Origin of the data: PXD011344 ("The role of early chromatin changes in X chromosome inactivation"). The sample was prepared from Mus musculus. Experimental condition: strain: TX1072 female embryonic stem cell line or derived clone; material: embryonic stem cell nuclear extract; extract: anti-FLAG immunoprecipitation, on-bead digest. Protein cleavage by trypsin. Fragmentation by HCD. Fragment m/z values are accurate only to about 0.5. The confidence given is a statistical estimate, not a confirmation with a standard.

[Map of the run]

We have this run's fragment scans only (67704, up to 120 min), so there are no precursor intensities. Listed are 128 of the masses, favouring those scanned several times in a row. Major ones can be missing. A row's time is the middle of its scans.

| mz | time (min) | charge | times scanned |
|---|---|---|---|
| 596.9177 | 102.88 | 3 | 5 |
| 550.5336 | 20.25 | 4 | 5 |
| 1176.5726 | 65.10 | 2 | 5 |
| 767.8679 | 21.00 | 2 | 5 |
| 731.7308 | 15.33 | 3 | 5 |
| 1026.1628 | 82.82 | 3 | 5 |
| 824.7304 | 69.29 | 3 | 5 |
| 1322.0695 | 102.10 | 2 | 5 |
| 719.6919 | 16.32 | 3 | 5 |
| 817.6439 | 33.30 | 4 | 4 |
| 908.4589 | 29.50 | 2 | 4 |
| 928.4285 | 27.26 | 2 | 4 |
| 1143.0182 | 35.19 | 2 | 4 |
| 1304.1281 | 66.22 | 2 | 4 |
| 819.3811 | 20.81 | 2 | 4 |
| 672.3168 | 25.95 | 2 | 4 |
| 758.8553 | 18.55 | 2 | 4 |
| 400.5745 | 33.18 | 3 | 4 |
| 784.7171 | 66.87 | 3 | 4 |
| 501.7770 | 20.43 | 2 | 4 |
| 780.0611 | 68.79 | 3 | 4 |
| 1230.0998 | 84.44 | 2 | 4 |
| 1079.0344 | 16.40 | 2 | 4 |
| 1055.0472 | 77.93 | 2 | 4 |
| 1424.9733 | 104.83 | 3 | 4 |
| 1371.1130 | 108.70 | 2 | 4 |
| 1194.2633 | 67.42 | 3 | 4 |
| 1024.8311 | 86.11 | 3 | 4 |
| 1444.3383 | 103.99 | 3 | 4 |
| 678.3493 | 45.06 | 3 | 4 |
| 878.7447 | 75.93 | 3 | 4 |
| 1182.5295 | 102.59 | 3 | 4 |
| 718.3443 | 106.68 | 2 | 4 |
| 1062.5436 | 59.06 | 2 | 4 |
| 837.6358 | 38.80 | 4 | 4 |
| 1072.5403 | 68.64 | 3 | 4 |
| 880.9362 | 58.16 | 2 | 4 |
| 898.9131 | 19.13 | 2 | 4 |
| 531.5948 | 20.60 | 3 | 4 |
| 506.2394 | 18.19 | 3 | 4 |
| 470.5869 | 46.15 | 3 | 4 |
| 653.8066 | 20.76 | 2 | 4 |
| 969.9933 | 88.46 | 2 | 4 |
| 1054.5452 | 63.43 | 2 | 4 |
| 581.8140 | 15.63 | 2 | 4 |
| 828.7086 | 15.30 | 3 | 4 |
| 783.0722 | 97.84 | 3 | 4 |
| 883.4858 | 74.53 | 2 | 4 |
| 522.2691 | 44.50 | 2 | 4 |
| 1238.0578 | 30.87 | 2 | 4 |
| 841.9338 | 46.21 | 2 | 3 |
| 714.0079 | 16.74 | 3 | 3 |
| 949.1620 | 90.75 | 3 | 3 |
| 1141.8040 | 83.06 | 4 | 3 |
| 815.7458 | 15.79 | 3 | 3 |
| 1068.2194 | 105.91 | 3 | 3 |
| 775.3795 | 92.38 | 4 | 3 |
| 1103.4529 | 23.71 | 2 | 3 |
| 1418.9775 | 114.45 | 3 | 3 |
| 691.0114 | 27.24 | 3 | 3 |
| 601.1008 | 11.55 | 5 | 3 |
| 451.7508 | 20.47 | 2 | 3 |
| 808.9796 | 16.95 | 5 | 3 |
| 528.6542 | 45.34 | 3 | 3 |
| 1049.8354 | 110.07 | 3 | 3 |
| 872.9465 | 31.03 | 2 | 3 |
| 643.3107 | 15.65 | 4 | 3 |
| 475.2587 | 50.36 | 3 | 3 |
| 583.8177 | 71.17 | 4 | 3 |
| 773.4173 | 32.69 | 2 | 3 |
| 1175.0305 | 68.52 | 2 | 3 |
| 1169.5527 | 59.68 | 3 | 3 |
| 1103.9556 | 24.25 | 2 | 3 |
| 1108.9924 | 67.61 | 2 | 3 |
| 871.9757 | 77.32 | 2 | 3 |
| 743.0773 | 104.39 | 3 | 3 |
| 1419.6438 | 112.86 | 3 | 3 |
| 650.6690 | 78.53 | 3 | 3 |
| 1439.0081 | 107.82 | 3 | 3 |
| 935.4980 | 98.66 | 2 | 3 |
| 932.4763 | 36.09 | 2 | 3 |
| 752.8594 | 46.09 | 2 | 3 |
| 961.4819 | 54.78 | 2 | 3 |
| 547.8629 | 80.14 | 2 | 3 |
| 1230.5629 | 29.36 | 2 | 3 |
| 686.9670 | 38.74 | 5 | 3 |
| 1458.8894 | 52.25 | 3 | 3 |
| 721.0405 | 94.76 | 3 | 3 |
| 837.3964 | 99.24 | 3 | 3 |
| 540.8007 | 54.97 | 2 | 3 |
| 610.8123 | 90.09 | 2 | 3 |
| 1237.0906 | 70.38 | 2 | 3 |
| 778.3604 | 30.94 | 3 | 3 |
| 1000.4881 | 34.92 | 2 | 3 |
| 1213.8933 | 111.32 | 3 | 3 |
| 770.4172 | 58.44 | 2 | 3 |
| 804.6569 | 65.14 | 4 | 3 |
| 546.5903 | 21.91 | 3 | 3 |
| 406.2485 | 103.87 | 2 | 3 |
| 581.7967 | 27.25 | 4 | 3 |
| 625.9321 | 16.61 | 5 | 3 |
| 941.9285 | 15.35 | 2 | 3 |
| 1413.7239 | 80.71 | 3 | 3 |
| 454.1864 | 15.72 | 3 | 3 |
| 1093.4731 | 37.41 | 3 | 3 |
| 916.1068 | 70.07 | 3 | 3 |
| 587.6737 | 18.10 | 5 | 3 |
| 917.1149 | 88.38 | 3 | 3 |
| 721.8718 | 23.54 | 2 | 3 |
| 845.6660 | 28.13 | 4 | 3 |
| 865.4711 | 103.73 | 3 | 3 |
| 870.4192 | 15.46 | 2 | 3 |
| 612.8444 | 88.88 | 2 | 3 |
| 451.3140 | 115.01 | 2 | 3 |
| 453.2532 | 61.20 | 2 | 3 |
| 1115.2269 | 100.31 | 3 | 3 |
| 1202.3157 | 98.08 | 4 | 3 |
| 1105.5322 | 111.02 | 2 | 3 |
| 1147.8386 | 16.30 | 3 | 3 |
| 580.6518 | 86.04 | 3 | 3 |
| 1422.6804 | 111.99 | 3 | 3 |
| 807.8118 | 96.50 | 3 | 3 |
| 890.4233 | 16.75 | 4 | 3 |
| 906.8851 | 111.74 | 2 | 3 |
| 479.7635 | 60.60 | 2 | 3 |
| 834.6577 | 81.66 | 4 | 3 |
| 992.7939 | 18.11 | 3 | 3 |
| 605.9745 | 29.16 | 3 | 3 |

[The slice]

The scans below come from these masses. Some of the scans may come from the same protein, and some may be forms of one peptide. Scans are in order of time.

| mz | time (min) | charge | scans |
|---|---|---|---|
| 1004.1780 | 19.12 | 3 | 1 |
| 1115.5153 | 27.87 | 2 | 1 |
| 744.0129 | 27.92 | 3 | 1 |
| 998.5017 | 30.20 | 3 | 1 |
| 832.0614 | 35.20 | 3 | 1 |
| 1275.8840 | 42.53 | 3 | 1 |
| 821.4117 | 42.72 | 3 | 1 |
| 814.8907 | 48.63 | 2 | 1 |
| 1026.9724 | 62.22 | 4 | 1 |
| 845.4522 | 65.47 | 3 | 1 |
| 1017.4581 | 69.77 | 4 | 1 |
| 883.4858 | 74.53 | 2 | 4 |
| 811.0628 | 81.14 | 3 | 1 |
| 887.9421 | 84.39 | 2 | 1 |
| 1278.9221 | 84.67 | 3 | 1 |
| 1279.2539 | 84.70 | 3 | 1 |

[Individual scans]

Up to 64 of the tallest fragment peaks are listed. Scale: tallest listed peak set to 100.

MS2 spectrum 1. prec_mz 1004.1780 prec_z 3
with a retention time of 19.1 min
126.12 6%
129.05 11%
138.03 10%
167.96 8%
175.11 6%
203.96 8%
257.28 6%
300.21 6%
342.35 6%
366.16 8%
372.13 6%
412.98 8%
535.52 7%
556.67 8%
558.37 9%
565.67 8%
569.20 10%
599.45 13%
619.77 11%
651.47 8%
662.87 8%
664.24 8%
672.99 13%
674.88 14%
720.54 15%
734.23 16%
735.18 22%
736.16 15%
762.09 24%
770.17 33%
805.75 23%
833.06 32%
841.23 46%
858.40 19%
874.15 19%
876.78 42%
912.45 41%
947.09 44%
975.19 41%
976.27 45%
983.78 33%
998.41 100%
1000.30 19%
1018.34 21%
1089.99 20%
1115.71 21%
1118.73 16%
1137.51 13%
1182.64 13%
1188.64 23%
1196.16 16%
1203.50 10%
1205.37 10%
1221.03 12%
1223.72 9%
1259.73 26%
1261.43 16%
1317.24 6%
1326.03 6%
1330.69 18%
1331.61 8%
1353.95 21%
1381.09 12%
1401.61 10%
Top hit: QQAYRDKLAQQHAAAAAAAAAATNQQGSAK [firm]
Source protein: F-box-like/WD repeat-containing protein TBL1XR1 (Tbl1xr1, Q8BHJ5)
Labelled peaks:
1188.64: y13
1259.73: y14
1401.61: y16
1182.64: y25²⁺
257.28: b2
770.17: b13²⁺
805.75: b14²⁺
876.78: b16²⁺
912.45: b17²⁺
1018.34: b20²⁺
1089.99: b22²⁺
1261.43: b25²⁺
1353.95: b27²⁺
300.21: a3
129.05: y1-H2O or b2²⁺
1330.69: y15 or b11
998.41: p-H2O³⁺

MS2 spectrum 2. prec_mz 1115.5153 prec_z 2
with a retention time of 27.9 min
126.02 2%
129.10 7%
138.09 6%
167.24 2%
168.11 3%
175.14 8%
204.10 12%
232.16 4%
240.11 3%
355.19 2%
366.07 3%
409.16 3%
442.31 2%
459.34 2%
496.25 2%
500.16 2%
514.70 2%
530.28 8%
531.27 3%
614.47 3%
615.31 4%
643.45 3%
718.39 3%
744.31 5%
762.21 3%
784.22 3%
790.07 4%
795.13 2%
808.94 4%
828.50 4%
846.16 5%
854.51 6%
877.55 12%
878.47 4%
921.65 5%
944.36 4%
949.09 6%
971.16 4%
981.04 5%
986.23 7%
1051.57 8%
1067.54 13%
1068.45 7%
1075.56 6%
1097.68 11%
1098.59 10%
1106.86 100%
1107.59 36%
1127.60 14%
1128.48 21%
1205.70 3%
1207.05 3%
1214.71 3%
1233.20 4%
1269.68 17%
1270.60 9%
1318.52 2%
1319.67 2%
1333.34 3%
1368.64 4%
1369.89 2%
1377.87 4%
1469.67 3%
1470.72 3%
Top hit: QMEKDETVSDCSPHIANIGR [firm]
Source protein: F-actin-capping protein subunit beta (Capzb, P47757)
Labelled peaks:
175.14: y1
459.34: y4
530.28: y5
643.45: y6
877.55: y8
1067.54: y10
1269.68: y12
1368.64: y13
1469.67: y14
921.65: y17²⁺
1051.57: y19²⁺
442.31: y4-NH3
500.16: b4-NH3
615.31: b5-NH3
744.31: b6-NH3
944.36: b8-NH3
1106.86: p-H2O²⁺
531.27: y5+i
878.47: y8+i
1068.45: y10+i
1270.60: y12+i
1470.72: y14+i

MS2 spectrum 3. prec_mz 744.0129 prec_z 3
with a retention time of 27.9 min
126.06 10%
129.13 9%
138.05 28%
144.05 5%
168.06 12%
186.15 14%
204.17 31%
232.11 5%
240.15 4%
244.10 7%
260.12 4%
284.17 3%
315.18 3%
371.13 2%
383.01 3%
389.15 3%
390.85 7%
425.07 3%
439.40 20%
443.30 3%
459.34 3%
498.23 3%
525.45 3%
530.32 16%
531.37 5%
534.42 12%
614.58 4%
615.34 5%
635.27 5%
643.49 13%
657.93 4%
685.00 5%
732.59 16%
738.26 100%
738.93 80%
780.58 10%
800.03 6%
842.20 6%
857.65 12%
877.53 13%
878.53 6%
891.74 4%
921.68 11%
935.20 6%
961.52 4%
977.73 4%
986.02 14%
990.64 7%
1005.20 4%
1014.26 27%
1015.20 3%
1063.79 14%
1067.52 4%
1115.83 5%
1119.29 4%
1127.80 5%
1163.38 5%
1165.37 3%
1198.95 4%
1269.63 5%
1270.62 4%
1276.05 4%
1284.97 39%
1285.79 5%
The same neutral mass as scan 2, at another charge and at about the same time. The peaks in common include scan 2's y4, y5, y6, y8, y10, y12 and y17²⁺.
Top hit: QMEKDETVSDCSPHIANIGR [firm]
Source protein: F-actin-capping protein subunit beta (Capzb, P47757)
Labelled peaks:
459.34: y4
530.32: y5
643.49: y6
780.58: y7
390.85: y7²⁺
877.53: y8
439.40: y8²⁺
1067.52: y10
534.42: y10²⁺
1269.63: y12
635.27: y12²⁺
685.00: y13²⁺
800.03: y15²⁺
857.65: y16²⁺
921.68: y17²⁺
986.02: y18²⁺
260.12: b2
389.15: b3
961.52: b8
1163.38: b10
371.13: b3-H2O
615.34: b5-NH3
738.26: p-H2O³⁺
531.37: y5+i
878.53: y8+i
1270.62: y12+i

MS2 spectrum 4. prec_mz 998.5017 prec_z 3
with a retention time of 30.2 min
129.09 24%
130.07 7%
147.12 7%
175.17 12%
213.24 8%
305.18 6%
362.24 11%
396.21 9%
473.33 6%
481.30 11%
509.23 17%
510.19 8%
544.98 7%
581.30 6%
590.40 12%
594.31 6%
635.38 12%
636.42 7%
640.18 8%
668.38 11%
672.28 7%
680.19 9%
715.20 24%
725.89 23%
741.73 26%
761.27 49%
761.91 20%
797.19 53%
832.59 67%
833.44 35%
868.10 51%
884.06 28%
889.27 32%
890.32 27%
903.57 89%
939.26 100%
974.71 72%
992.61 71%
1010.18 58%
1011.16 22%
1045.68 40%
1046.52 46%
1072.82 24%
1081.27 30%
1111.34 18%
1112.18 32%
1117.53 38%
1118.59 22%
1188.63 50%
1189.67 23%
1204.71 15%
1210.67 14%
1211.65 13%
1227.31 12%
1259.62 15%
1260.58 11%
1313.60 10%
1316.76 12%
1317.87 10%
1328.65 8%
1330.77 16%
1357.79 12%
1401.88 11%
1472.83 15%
Relative to scan 1, the neutral mass is about 17.03 Da lighter. Recurring here: scan 1's y13, y14 and y16. Moved by the same mass, divided by the ion's charge: scan 1's b13²⁺ to 761.27, b14²⁺ to 797.19, b16²⁺ to 868.10, b17²⁺ to 903.57, b20²⁺ to 1010.18.
Top hit: [Gln->pyro-Glu]-QQAYRDKLAQQHAAAAAAAAAATNQQGSAK [firm]
Source protein: F-box-like/WD repeat-containing protein TBL1XR1 (Tbl1xr1, Q8BHJ5)
Labelled peaks:
147.12: y1
305.18: y3
362.24: y4
1046.52: y11
1117.53: y12
1188.63: y13
1259.62: y14
1330.77: y15
1401.88: y16
1472.83: y17
1313.60: b11
725.89: b12²⁺
761.27: b13²⁺
797.19: b14²⁺
832.59: b15²⁺
868.10: b16²⁺
903.57: b17²⁺
939.26: b18²⁺
974.71: b19²⁺
1010.18: b20²⁺
1045.68: b21²⁺
1081.27: b22²⁺
1316.76: b26²⁺
129.09: y1-H2O
473.33: y5-NH3
715.20: y7-NH3 or b22-H2O³⁺
992.61: p-H2O³⁺
1118.59: y12+i
1189.67: y13+i

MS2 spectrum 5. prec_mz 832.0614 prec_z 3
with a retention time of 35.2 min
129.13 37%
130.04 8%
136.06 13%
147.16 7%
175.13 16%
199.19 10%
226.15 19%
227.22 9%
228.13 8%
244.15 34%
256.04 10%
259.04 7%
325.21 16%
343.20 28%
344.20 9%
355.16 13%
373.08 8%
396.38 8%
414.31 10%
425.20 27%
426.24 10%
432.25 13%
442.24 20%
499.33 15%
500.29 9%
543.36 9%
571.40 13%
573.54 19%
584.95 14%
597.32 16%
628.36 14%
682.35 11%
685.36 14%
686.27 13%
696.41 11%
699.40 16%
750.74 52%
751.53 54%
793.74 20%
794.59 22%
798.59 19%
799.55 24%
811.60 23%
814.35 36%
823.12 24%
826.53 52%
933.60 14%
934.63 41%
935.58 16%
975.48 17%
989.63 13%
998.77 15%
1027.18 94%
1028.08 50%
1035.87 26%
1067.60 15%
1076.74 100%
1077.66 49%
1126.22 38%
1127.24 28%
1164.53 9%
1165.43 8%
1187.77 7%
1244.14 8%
Top hit: DKVVGKDYLLCDYNRDGDSYR [firm]
Source protein: F-actin-capping protein subunit beta (Capzb, P47757)
Labelled peaks:
175.13: y1
425.20: y3
597.32: y5
573.54: y9²⁺
682.35: y11²⁺
934.63: y15²⁺
998.77: y16²⁺
1027.18: y17²⁺
1076.74: y18²⁺
1126.22: y19²⁺
244.15: b2
343.20: b3
442.24: b4
499.33: b5
814.35: b14²⁺
1035.87: b18²⁺
989.63: y16-H2O²⁺
1067.60: y18-H2O²⁺
226.15: b2-H2O
325.21: b3-H2O
414.31: a4
136.06: Y immonium
426.24: y3+i

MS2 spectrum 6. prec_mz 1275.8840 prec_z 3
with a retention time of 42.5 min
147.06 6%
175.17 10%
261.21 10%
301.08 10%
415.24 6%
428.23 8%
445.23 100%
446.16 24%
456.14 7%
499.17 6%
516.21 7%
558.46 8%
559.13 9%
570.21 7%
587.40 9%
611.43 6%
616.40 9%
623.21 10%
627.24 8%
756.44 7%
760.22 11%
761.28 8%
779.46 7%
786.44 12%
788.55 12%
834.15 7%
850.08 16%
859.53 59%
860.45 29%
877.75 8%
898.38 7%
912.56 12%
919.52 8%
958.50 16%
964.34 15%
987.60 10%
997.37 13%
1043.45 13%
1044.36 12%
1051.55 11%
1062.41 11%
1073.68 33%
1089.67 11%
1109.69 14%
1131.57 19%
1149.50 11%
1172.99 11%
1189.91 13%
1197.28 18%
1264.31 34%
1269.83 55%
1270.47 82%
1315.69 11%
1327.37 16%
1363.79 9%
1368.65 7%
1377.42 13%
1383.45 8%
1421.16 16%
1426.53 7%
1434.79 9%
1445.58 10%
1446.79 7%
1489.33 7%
Top hit: NGENTANGEENGAHTIANNHTDMMEVDGDVEIPSNK isolated at M+1 [tentative] or NGENTANGEEN[Deamidated]GAHTIANNHTDMMEVDGDVEIPSNK [speculative] or NGENTAN[Deamidated]GEENGAHTIANNHTDMMEVDGDVEIPSNK [speculative]
Source protein: F-box-like/WD repeat-containing protein TBL1XR1 (Tbl1xr1, Q8BHJ5), if the peptide is right
Labelled peaks for the leading candidate:
147.06: y1
261.21: y2
445.23: y4
558.46: y5
786.44: y7
958.50: y9
301.08: b3
415.24: b4
516.21: b5
898.38: b18²⁺
1131.57: b22²⁺
1197.28: b23²⁺
1327.37: b25²⁺
428.23: y4-NH3
499.17: b5-NH3
570.21: b6-NH3
1377.42: b14-H2O
1269.83: p-H2O³⁺
446.16: y4+i

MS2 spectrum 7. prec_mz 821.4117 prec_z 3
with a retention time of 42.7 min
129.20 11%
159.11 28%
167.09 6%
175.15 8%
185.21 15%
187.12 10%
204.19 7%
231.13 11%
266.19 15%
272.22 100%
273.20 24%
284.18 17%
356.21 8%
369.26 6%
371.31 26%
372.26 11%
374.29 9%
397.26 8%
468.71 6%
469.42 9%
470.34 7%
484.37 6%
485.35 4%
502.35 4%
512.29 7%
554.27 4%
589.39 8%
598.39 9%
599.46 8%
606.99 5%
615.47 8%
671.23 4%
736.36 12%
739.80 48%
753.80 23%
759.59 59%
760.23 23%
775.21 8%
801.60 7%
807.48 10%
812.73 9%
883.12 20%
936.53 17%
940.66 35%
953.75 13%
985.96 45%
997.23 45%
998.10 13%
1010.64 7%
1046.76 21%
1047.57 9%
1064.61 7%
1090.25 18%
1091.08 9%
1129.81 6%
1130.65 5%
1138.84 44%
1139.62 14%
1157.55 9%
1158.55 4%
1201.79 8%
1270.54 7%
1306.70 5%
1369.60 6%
Top hit: SVPSVIDSENKNQQEAFSQGLGK [firm]
Source protein: Breast cancer type 2 susceptibility protein homolog (Brca2, P97929)
Labelled peaks:
204.19: y2
374.29: y4
502.35: y5
589.39: y6
736.36: y7
807.48: y8
936.53: y9
468.71: y9²⁺
1064.61: y10
1306.70: y12
775.21: y14²⁺
883.12: y16²⁺
940.66: y17²⁺
997.23: y18²⁺
1046.76: y19²⁺
1090.25: y20²⁺
1138.84: y21²⁺
759.59: y21³⁺
187.12: b2
284.18: b3
371.31: b4
1270.54: b12
129.20: y1-H2O
356.21: y4-H2O
484.37: y5-H2O
266.19: b3-H2O
1010.64: b10-H2O
159.11: a2 or y3²⁺

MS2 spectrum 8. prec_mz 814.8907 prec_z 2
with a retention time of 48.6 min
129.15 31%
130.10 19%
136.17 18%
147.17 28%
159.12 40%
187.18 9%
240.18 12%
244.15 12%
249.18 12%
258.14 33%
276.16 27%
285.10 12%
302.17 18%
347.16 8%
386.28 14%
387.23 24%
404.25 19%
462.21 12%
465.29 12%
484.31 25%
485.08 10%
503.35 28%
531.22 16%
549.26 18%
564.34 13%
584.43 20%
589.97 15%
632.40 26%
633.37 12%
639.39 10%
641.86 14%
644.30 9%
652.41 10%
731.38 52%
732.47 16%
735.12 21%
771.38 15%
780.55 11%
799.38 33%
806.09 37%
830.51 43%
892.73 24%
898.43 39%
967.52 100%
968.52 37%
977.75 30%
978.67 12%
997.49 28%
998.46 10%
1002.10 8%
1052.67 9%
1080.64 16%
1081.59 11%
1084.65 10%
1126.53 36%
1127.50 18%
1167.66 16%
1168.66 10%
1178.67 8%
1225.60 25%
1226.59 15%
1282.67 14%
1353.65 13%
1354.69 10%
Top hit: GCWDSIHVVEVQEK [firm]
Source protein: F-actin-capping protein subunit beta (Capzb, P47757)
Labelled peaks:
147.17: y1
276.16: y2
404.25: y3
503.35: y4
632.40: y5
731.38: y6
830.51: y7
967.52: y8
484.31: y8²⁺
1080.64: y9
1167.66: y10
584.43: y10²⁺
1282.67: y11
641.86: y11²⁺
735.12: y12²⁺
347.16: b3
462.21: b4
549.26: b5
799.38: b7
898.43: b8
997.49: b9
1126.53: b10
1225.60: b11
1353.65: b12
129.15: y1-H2O
258.14: y2-H2O
386.28: y3-H2O
387.23: y3-NH3
531.22: b5-H2O
644.30: b6-H2O
771.38: a7
806.09: p-H2O²⁺
159.12: W immonium
633.37: y5+i
732.47: y6+i
968.52: y8+i
998.46: b9+i
1081.59: y9+i
1127.50: b10+i
1168.66: y10+i
1226.59: b11+i
1354.69: b12+i

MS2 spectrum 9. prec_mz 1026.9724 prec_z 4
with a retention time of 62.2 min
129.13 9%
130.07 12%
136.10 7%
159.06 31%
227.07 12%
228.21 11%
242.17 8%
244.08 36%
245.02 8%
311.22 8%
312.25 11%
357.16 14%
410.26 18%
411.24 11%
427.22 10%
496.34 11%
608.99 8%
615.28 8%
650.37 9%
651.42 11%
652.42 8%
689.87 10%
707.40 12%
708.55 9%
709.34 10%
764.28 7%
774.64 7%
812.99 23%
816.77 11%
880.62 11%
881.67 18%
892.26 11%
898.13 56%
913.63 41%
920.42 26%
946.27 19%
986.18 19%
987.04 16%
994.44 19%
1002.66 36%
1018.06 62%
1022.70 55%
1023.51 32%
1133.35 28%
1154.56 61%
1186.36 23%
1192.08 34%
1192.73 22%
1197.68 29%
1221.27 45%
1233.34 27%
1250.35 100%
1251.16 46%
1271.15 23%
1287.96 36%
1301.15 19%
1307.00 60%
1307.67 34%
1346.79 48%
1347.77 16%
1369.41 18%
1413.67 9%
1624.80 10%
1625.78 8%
Top hit: WGLSSLSQNHSSEPEAENFNQESEGRNSGPWLSSSLR[Deamidated] [speculative] or WGLSSLSQNHSSEPEAENFNQ[Deamidated]ESEGRNSGPWLSSSLR [speculative] or WGLSSLSQNHSSEPEAENFNQESEGRN[Deamidated]SGPWLSSSLR [speculative] or WGLSSLSQNHSSEPEAEN[Deamidated]FNQESEGRNSGPWLSSSLR [speculative]
Source protein: E3 ubiquitin-protein ligase MARCHF7 (Marchf7, Q9WV66), if the peptide is right
Labelled peaks for the leading candidate:
709.34: y13²⁺
1002.66: y18²⁺
1133.35: y20²⁺
1233.34: y22²⁺
1346.79: y24²⁺
898.13: y24³⁺
1154.56: y31³⁺
1221.27: y33³⁺
1250.35: y34³⁺
1287.96: y35³⁺
1307.00: y36³⁺
244.08: b2
357.16: b3
1197.68: b11
1413.67: b13
707.40: b13²⁺
920.42: b17²⁺
136.10: y2-H2O²⁺
1271.15: b23-H2O²⁺
946.27: y8 or y17²⁺
1022.70: p-H2O⁴⁺
159.06: W immonium

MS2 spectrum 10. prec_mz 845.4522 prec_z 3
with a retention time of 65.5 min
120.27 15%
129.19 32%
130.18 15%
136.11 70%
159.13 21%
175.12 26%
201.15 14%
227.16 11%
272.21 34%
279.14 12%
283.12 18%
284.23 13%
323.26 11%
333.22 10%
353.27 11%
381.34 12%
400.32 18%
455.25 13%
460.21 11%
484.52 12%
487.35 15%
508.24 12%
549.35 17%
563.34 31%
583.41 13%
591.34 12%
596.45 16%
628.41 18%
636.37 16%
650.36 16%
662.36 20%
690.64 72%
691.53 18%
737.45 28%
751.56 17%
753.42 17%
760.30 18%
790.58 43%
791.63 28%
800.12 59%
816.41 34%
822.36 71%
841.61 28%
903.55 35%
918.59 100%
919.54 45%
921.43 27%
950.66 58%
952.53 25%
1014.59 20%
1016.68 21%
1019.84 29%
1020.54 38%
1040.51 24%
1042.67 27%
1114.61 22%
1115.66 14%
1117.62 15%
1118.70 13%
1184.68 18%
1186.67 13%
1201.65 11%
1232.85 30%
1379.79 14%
Top hit: RTQYQQLPVSSETLLQVYQPR [firm]
Source protein: Breast cancer type 2 susceptibility protein homolog (Brca2, P97929)
Labelled peaks:
175.12: y1
272.21: y2
400.32: y3
563.34: y4
662.36: y5
790.58: y6
903.55: y7
1016.68: y8
1117.62: y9
549.35: b4
918.59: b7
508.24: b8²⁺
1114.61: b9
1201.65: b10
816.41: b14²⁺
800.12: y14-H2O²⁺
1184.68: b10-NH3
129.19: a1
760.30: b13²⁺ or y13²⁺
136.11: Y immonium
791.63: y6+i
919.54: b7+i
1115.66: b9+i
1118.70: y9+i

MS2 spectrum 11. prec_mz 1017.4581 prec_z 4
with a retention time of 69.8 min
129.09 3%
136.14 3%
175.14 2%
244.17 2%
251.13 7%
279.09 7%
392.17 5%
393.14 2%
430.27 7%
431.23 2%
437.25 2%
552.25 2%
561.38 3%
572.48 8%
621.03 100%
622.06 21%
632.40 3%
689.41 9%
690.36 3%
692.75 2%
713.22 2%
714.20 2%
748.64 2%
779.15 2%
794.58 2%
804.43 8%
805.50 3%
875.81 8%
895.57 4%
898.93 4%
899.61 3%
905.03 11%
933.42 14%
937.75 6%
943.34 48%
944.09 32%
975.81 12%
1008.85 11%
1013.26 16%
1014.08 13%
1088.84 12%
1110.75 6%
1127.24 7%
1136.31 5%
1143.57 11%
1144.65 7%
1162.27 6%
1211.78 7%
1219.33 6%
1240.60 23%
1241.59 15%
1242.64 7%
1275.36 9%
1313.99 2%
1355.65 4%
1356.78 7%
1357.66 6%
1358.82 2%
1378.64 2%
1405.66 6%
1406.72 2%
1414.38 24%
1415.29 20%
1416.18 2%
Top hit: DYLLCDYNRDGDSYRSPWSNKYDPPLEDGAMPSAR [good]
Source protein: F-actin-capping protein subunit beta (Capzb, P47757)
Labelled peaks:
175.14: y1
430.27: y4
561.38: y5
632.40: y6
689.41: y7
804.43: y8
933.42: y9
1143.57: y11
572.48: y11²⁺
1240.60: y12
621.03: y12²⁺
1355.65: y13
875.81: y23³⁺
279.09: b2
392.17: b3
1110.75: b18²⁺
1275.36: b21²⁺
1356.78: b22²⁺
905.03: b22³⁺
1414.38: b23²⁺
943.34: b23³⁺
975.81: b24³⁺
1088.84: b27³⁺
251.13: a2
1013.26: p-H2O⁴⁺
136.14: Y immonium
393.14: b3+i
431.23: y4+i
690.36: y7+i
805.50: y8+i
1144.65: y11+i
1241.59: y12+i

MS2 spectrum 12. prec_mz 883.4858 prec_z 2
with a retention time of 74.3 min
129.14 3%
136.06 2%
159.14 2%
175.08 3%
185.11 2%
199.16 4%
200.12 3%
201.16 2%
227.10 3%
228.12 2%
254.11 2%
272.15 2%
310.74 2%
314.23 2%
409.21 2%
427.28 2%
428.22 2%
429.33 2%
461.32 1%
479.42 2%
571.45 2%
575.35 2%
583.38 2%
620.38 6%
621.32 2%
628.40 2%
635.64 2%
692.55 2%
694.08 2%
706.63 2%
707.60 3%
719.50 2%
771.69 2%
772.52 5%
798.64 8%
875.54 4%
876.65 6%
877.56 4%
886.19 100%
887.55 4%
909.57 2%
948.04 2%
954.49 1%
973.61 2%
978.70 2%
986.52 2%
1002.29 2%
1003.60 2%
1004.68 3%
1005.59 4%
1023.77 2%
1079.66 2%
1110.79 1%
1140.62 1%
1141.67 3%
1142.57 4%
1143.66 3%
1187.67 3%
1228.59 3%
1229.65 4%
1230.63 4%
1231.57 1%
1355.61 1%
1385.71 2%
Top hit: no reliable match

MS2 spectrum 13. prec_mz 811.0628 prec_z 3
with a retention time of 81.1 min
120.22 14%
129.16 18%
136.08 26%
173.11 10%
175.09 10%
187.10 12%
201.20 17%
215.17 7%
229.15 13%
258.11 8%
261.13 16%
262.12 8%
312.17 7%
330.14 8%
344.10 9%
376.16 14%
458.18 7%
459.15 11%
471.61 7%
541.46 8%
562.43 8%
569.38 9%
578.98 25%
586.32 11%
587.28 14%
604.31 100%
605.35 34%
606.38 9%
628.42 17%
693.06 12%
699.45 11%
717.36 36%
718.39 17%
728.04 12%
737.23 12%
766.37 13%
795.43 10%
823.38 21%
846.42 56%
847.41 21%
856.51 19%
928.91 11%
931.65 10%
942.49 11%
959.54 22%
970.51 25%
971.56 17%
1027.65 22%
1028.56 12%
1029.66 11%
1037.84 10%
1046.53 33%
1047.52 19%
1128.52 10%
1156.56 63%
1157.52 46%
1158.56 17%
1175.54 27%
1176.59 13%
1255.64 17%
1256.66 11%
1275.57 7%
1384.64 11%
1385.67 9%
Top hit: unknown

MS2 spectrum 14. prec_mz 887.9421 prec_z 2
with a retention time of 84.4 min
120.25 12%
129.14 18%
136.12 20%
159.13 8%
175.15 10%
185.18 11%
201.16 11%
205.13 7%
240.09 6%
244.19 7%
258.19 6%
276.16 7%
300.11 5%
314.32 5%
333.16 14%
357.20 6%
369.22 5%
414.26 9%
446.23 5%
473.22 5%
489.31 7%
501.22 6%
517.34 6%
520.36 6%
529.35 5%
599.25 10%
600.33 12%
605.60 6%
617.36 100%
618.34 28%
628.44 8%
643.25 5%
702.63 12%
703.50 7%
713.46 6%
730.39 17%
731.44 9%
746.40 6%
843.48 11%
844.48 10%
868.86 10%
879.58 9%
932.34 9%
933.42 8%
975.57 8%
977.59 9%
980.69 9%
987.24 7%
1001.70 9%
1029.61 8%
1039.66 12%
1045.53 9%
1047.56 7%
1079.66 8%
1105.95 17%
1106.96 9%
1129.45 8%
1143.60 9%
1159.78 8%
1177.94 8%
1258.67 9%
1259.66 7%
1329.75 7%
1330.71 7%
Top hit: GFQLADGGWLIPSNDGK [firm]
Source protein: Breast cancer type 2 susceptibility protein homolog (Brca2, P97929)
Labelled peaks:
520.36: y5
617.36: y6
730.39: y7
843.48: y8
1029.61: y9
1143.60: y11
1258.67: y12
1329.75: y13
205.13: b2
333.16: b3
446.23: b4
517.34: b5
746.40: b8
932.34: b9
1045.53: b10
129.14: y1-H2O
599.25: y6-H2O
600.33: y6-NH3
489.31: a5
120.25: F immonium
159.13: W immonium
618.34: y6+i
731.44: y7+i
1259.66: y12+i
1330.71: y13+i

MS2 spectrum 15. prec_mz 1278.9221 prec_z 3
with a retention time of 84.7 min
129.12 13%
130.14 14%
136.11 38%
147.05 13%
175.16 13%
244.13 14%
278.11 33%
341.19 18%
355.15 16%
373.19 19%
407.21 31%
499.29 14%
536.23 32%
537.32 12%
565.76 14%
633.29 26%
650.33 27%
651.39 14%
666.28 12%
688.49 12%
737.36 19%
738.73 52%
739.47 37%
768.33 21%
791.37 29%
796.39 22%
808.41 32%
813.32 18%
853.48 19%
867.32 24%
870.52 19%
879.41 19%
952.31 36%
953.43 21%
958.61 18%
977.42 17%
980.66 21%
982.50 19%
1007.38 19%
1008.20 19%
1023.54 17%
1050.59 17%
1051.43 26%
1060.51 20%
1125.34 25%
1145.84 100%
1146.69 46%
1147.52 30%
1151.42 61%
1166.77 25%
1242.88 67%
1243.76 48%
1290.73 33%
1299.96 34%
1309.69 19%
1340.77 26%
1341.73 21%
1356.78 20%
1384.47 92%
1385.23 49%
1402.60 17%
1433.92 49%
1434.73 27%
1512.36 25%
Top hit: YNEENYGVVSTYDSSLSSYTVPLERDNSEEFLK [good]
Source protein: Ataxin-2 (Atxn2, O70305)
Labelled peaks:
147.05: y1
1007.38: y17²⁺
1151.42: y20²⁺
1384.47: y24²⁺
1433.92: y25²⁺
278.11: b2
650.33: b5
813.32: b6
870.52: b7
129.12: y1-H2O
130.14: y1-NH3
633.29: b5-NH3
1050.59: b9-H2O
1051.43: b9-NH3
1402.60: b12-NH3
407.21: y3 or b3
536.23: y4 or b4
738.73: y19³⁺ or y12²⁺
1340.77: y23²⁺ or b24-H2O²⁺
136.11: Y immonium
651.39: b5+i

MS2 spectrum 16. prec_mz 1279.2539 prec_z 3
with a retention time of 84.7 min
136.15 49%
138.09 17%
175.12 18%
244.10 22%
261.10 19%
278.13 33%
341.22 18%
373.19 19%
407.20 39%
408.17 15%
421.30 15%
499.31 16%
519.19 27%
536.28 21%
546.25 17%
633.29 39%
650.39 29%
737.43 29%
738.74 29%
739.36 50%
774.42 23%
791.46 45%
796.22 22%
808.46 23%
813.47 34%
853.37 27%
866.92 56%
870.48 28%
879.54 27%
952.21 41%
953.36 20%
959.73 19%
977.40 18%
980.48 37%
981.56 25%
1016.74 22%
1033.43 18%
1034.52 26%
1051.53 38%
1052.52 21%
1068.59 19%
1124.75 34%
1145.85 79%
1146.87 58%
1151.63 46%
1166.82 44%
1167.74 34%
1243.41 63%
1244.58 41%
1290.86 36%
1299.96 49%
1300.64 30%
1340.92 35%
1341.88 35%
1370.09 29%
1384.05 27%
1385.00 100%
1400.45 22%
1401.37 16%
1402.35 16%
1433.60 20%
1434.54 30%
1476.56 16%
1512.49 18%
Top hit: no peptide assigned

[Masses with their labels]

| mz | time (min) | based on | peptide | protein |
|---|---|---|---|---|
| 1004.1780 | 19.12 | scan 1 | QQAYRDKLAQQHAAAAAAAAAATNQQGSAK | Tbl1xr1 |
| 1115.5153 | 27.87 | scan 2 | QMEKDETVSDCSPHIANIGR | Capzb |
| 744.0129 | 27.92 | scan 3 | QMEKDETVSDCSPHIANIGR | Capzb |
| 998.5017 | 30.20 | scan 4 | [Gln->pyro-Glu]-QQAYRDKLAQQHAAAAAAAAAATNQQGSAK | Tbl1xr1 |
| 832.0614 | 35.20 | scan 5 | DKVVGKDYLLCDYNRDGDSYR | Capzb |
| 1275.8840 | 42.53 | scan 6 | NGENTANGEENGAHTIANNHTDMMEVDGDVEIPSNK isolated at M+1 (only a guess) | Tbl1xr1, if the peptide is right |
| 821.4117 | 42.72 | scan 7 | SVPSVIDSENKNQQEAFSQGLGK | Brca2 |
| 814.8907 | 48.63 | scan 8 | GCWDSIHVVEVQEK | Capzb |
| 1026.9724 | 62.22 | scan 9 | WGLSSLSQNHSSEPEAENFNQESEGRNSGPWLSSSLR[Deamidated] (only a guess) | Marchf7, if the peptide is right |
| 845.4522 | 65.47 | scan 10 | RTQYQQLPVSSETLLQVYQPR | Brca2 |
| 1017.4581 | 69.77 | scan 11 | DYLLCDYNRDGDSYRSPWSNKYDPPLEDGAMPSAR | Capzb |
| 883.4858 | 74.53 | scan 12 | unassigned | - |
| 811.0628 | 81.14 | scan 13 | unassigned | - |
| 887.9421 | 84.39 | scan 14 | GFQLADGGWLIPSNDGK | Brca2 |
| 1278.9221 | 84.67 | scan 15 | YNEENYGVVSTYDSSLSSYTVPLERDNSEEFLK | Atxn2 |
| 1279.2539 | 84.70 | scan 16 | unassigned | - |

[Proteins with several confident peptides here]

- Scans 2, 3, 5, 8 and 11: 4 peptides of F-actin-capping protein subunit beta (Capzb, P47757). These scans cover residues 52-92, 146-159 and 196-215 of its 277 residues.
- Scans 7, 10 and 14: 3 peptides of Breast cancer type 2 susceptibility protein homolog (Brca2, P97929). These scans cover residues 238-260, 2499-2515 and 2951-2971 of its 3329 residues.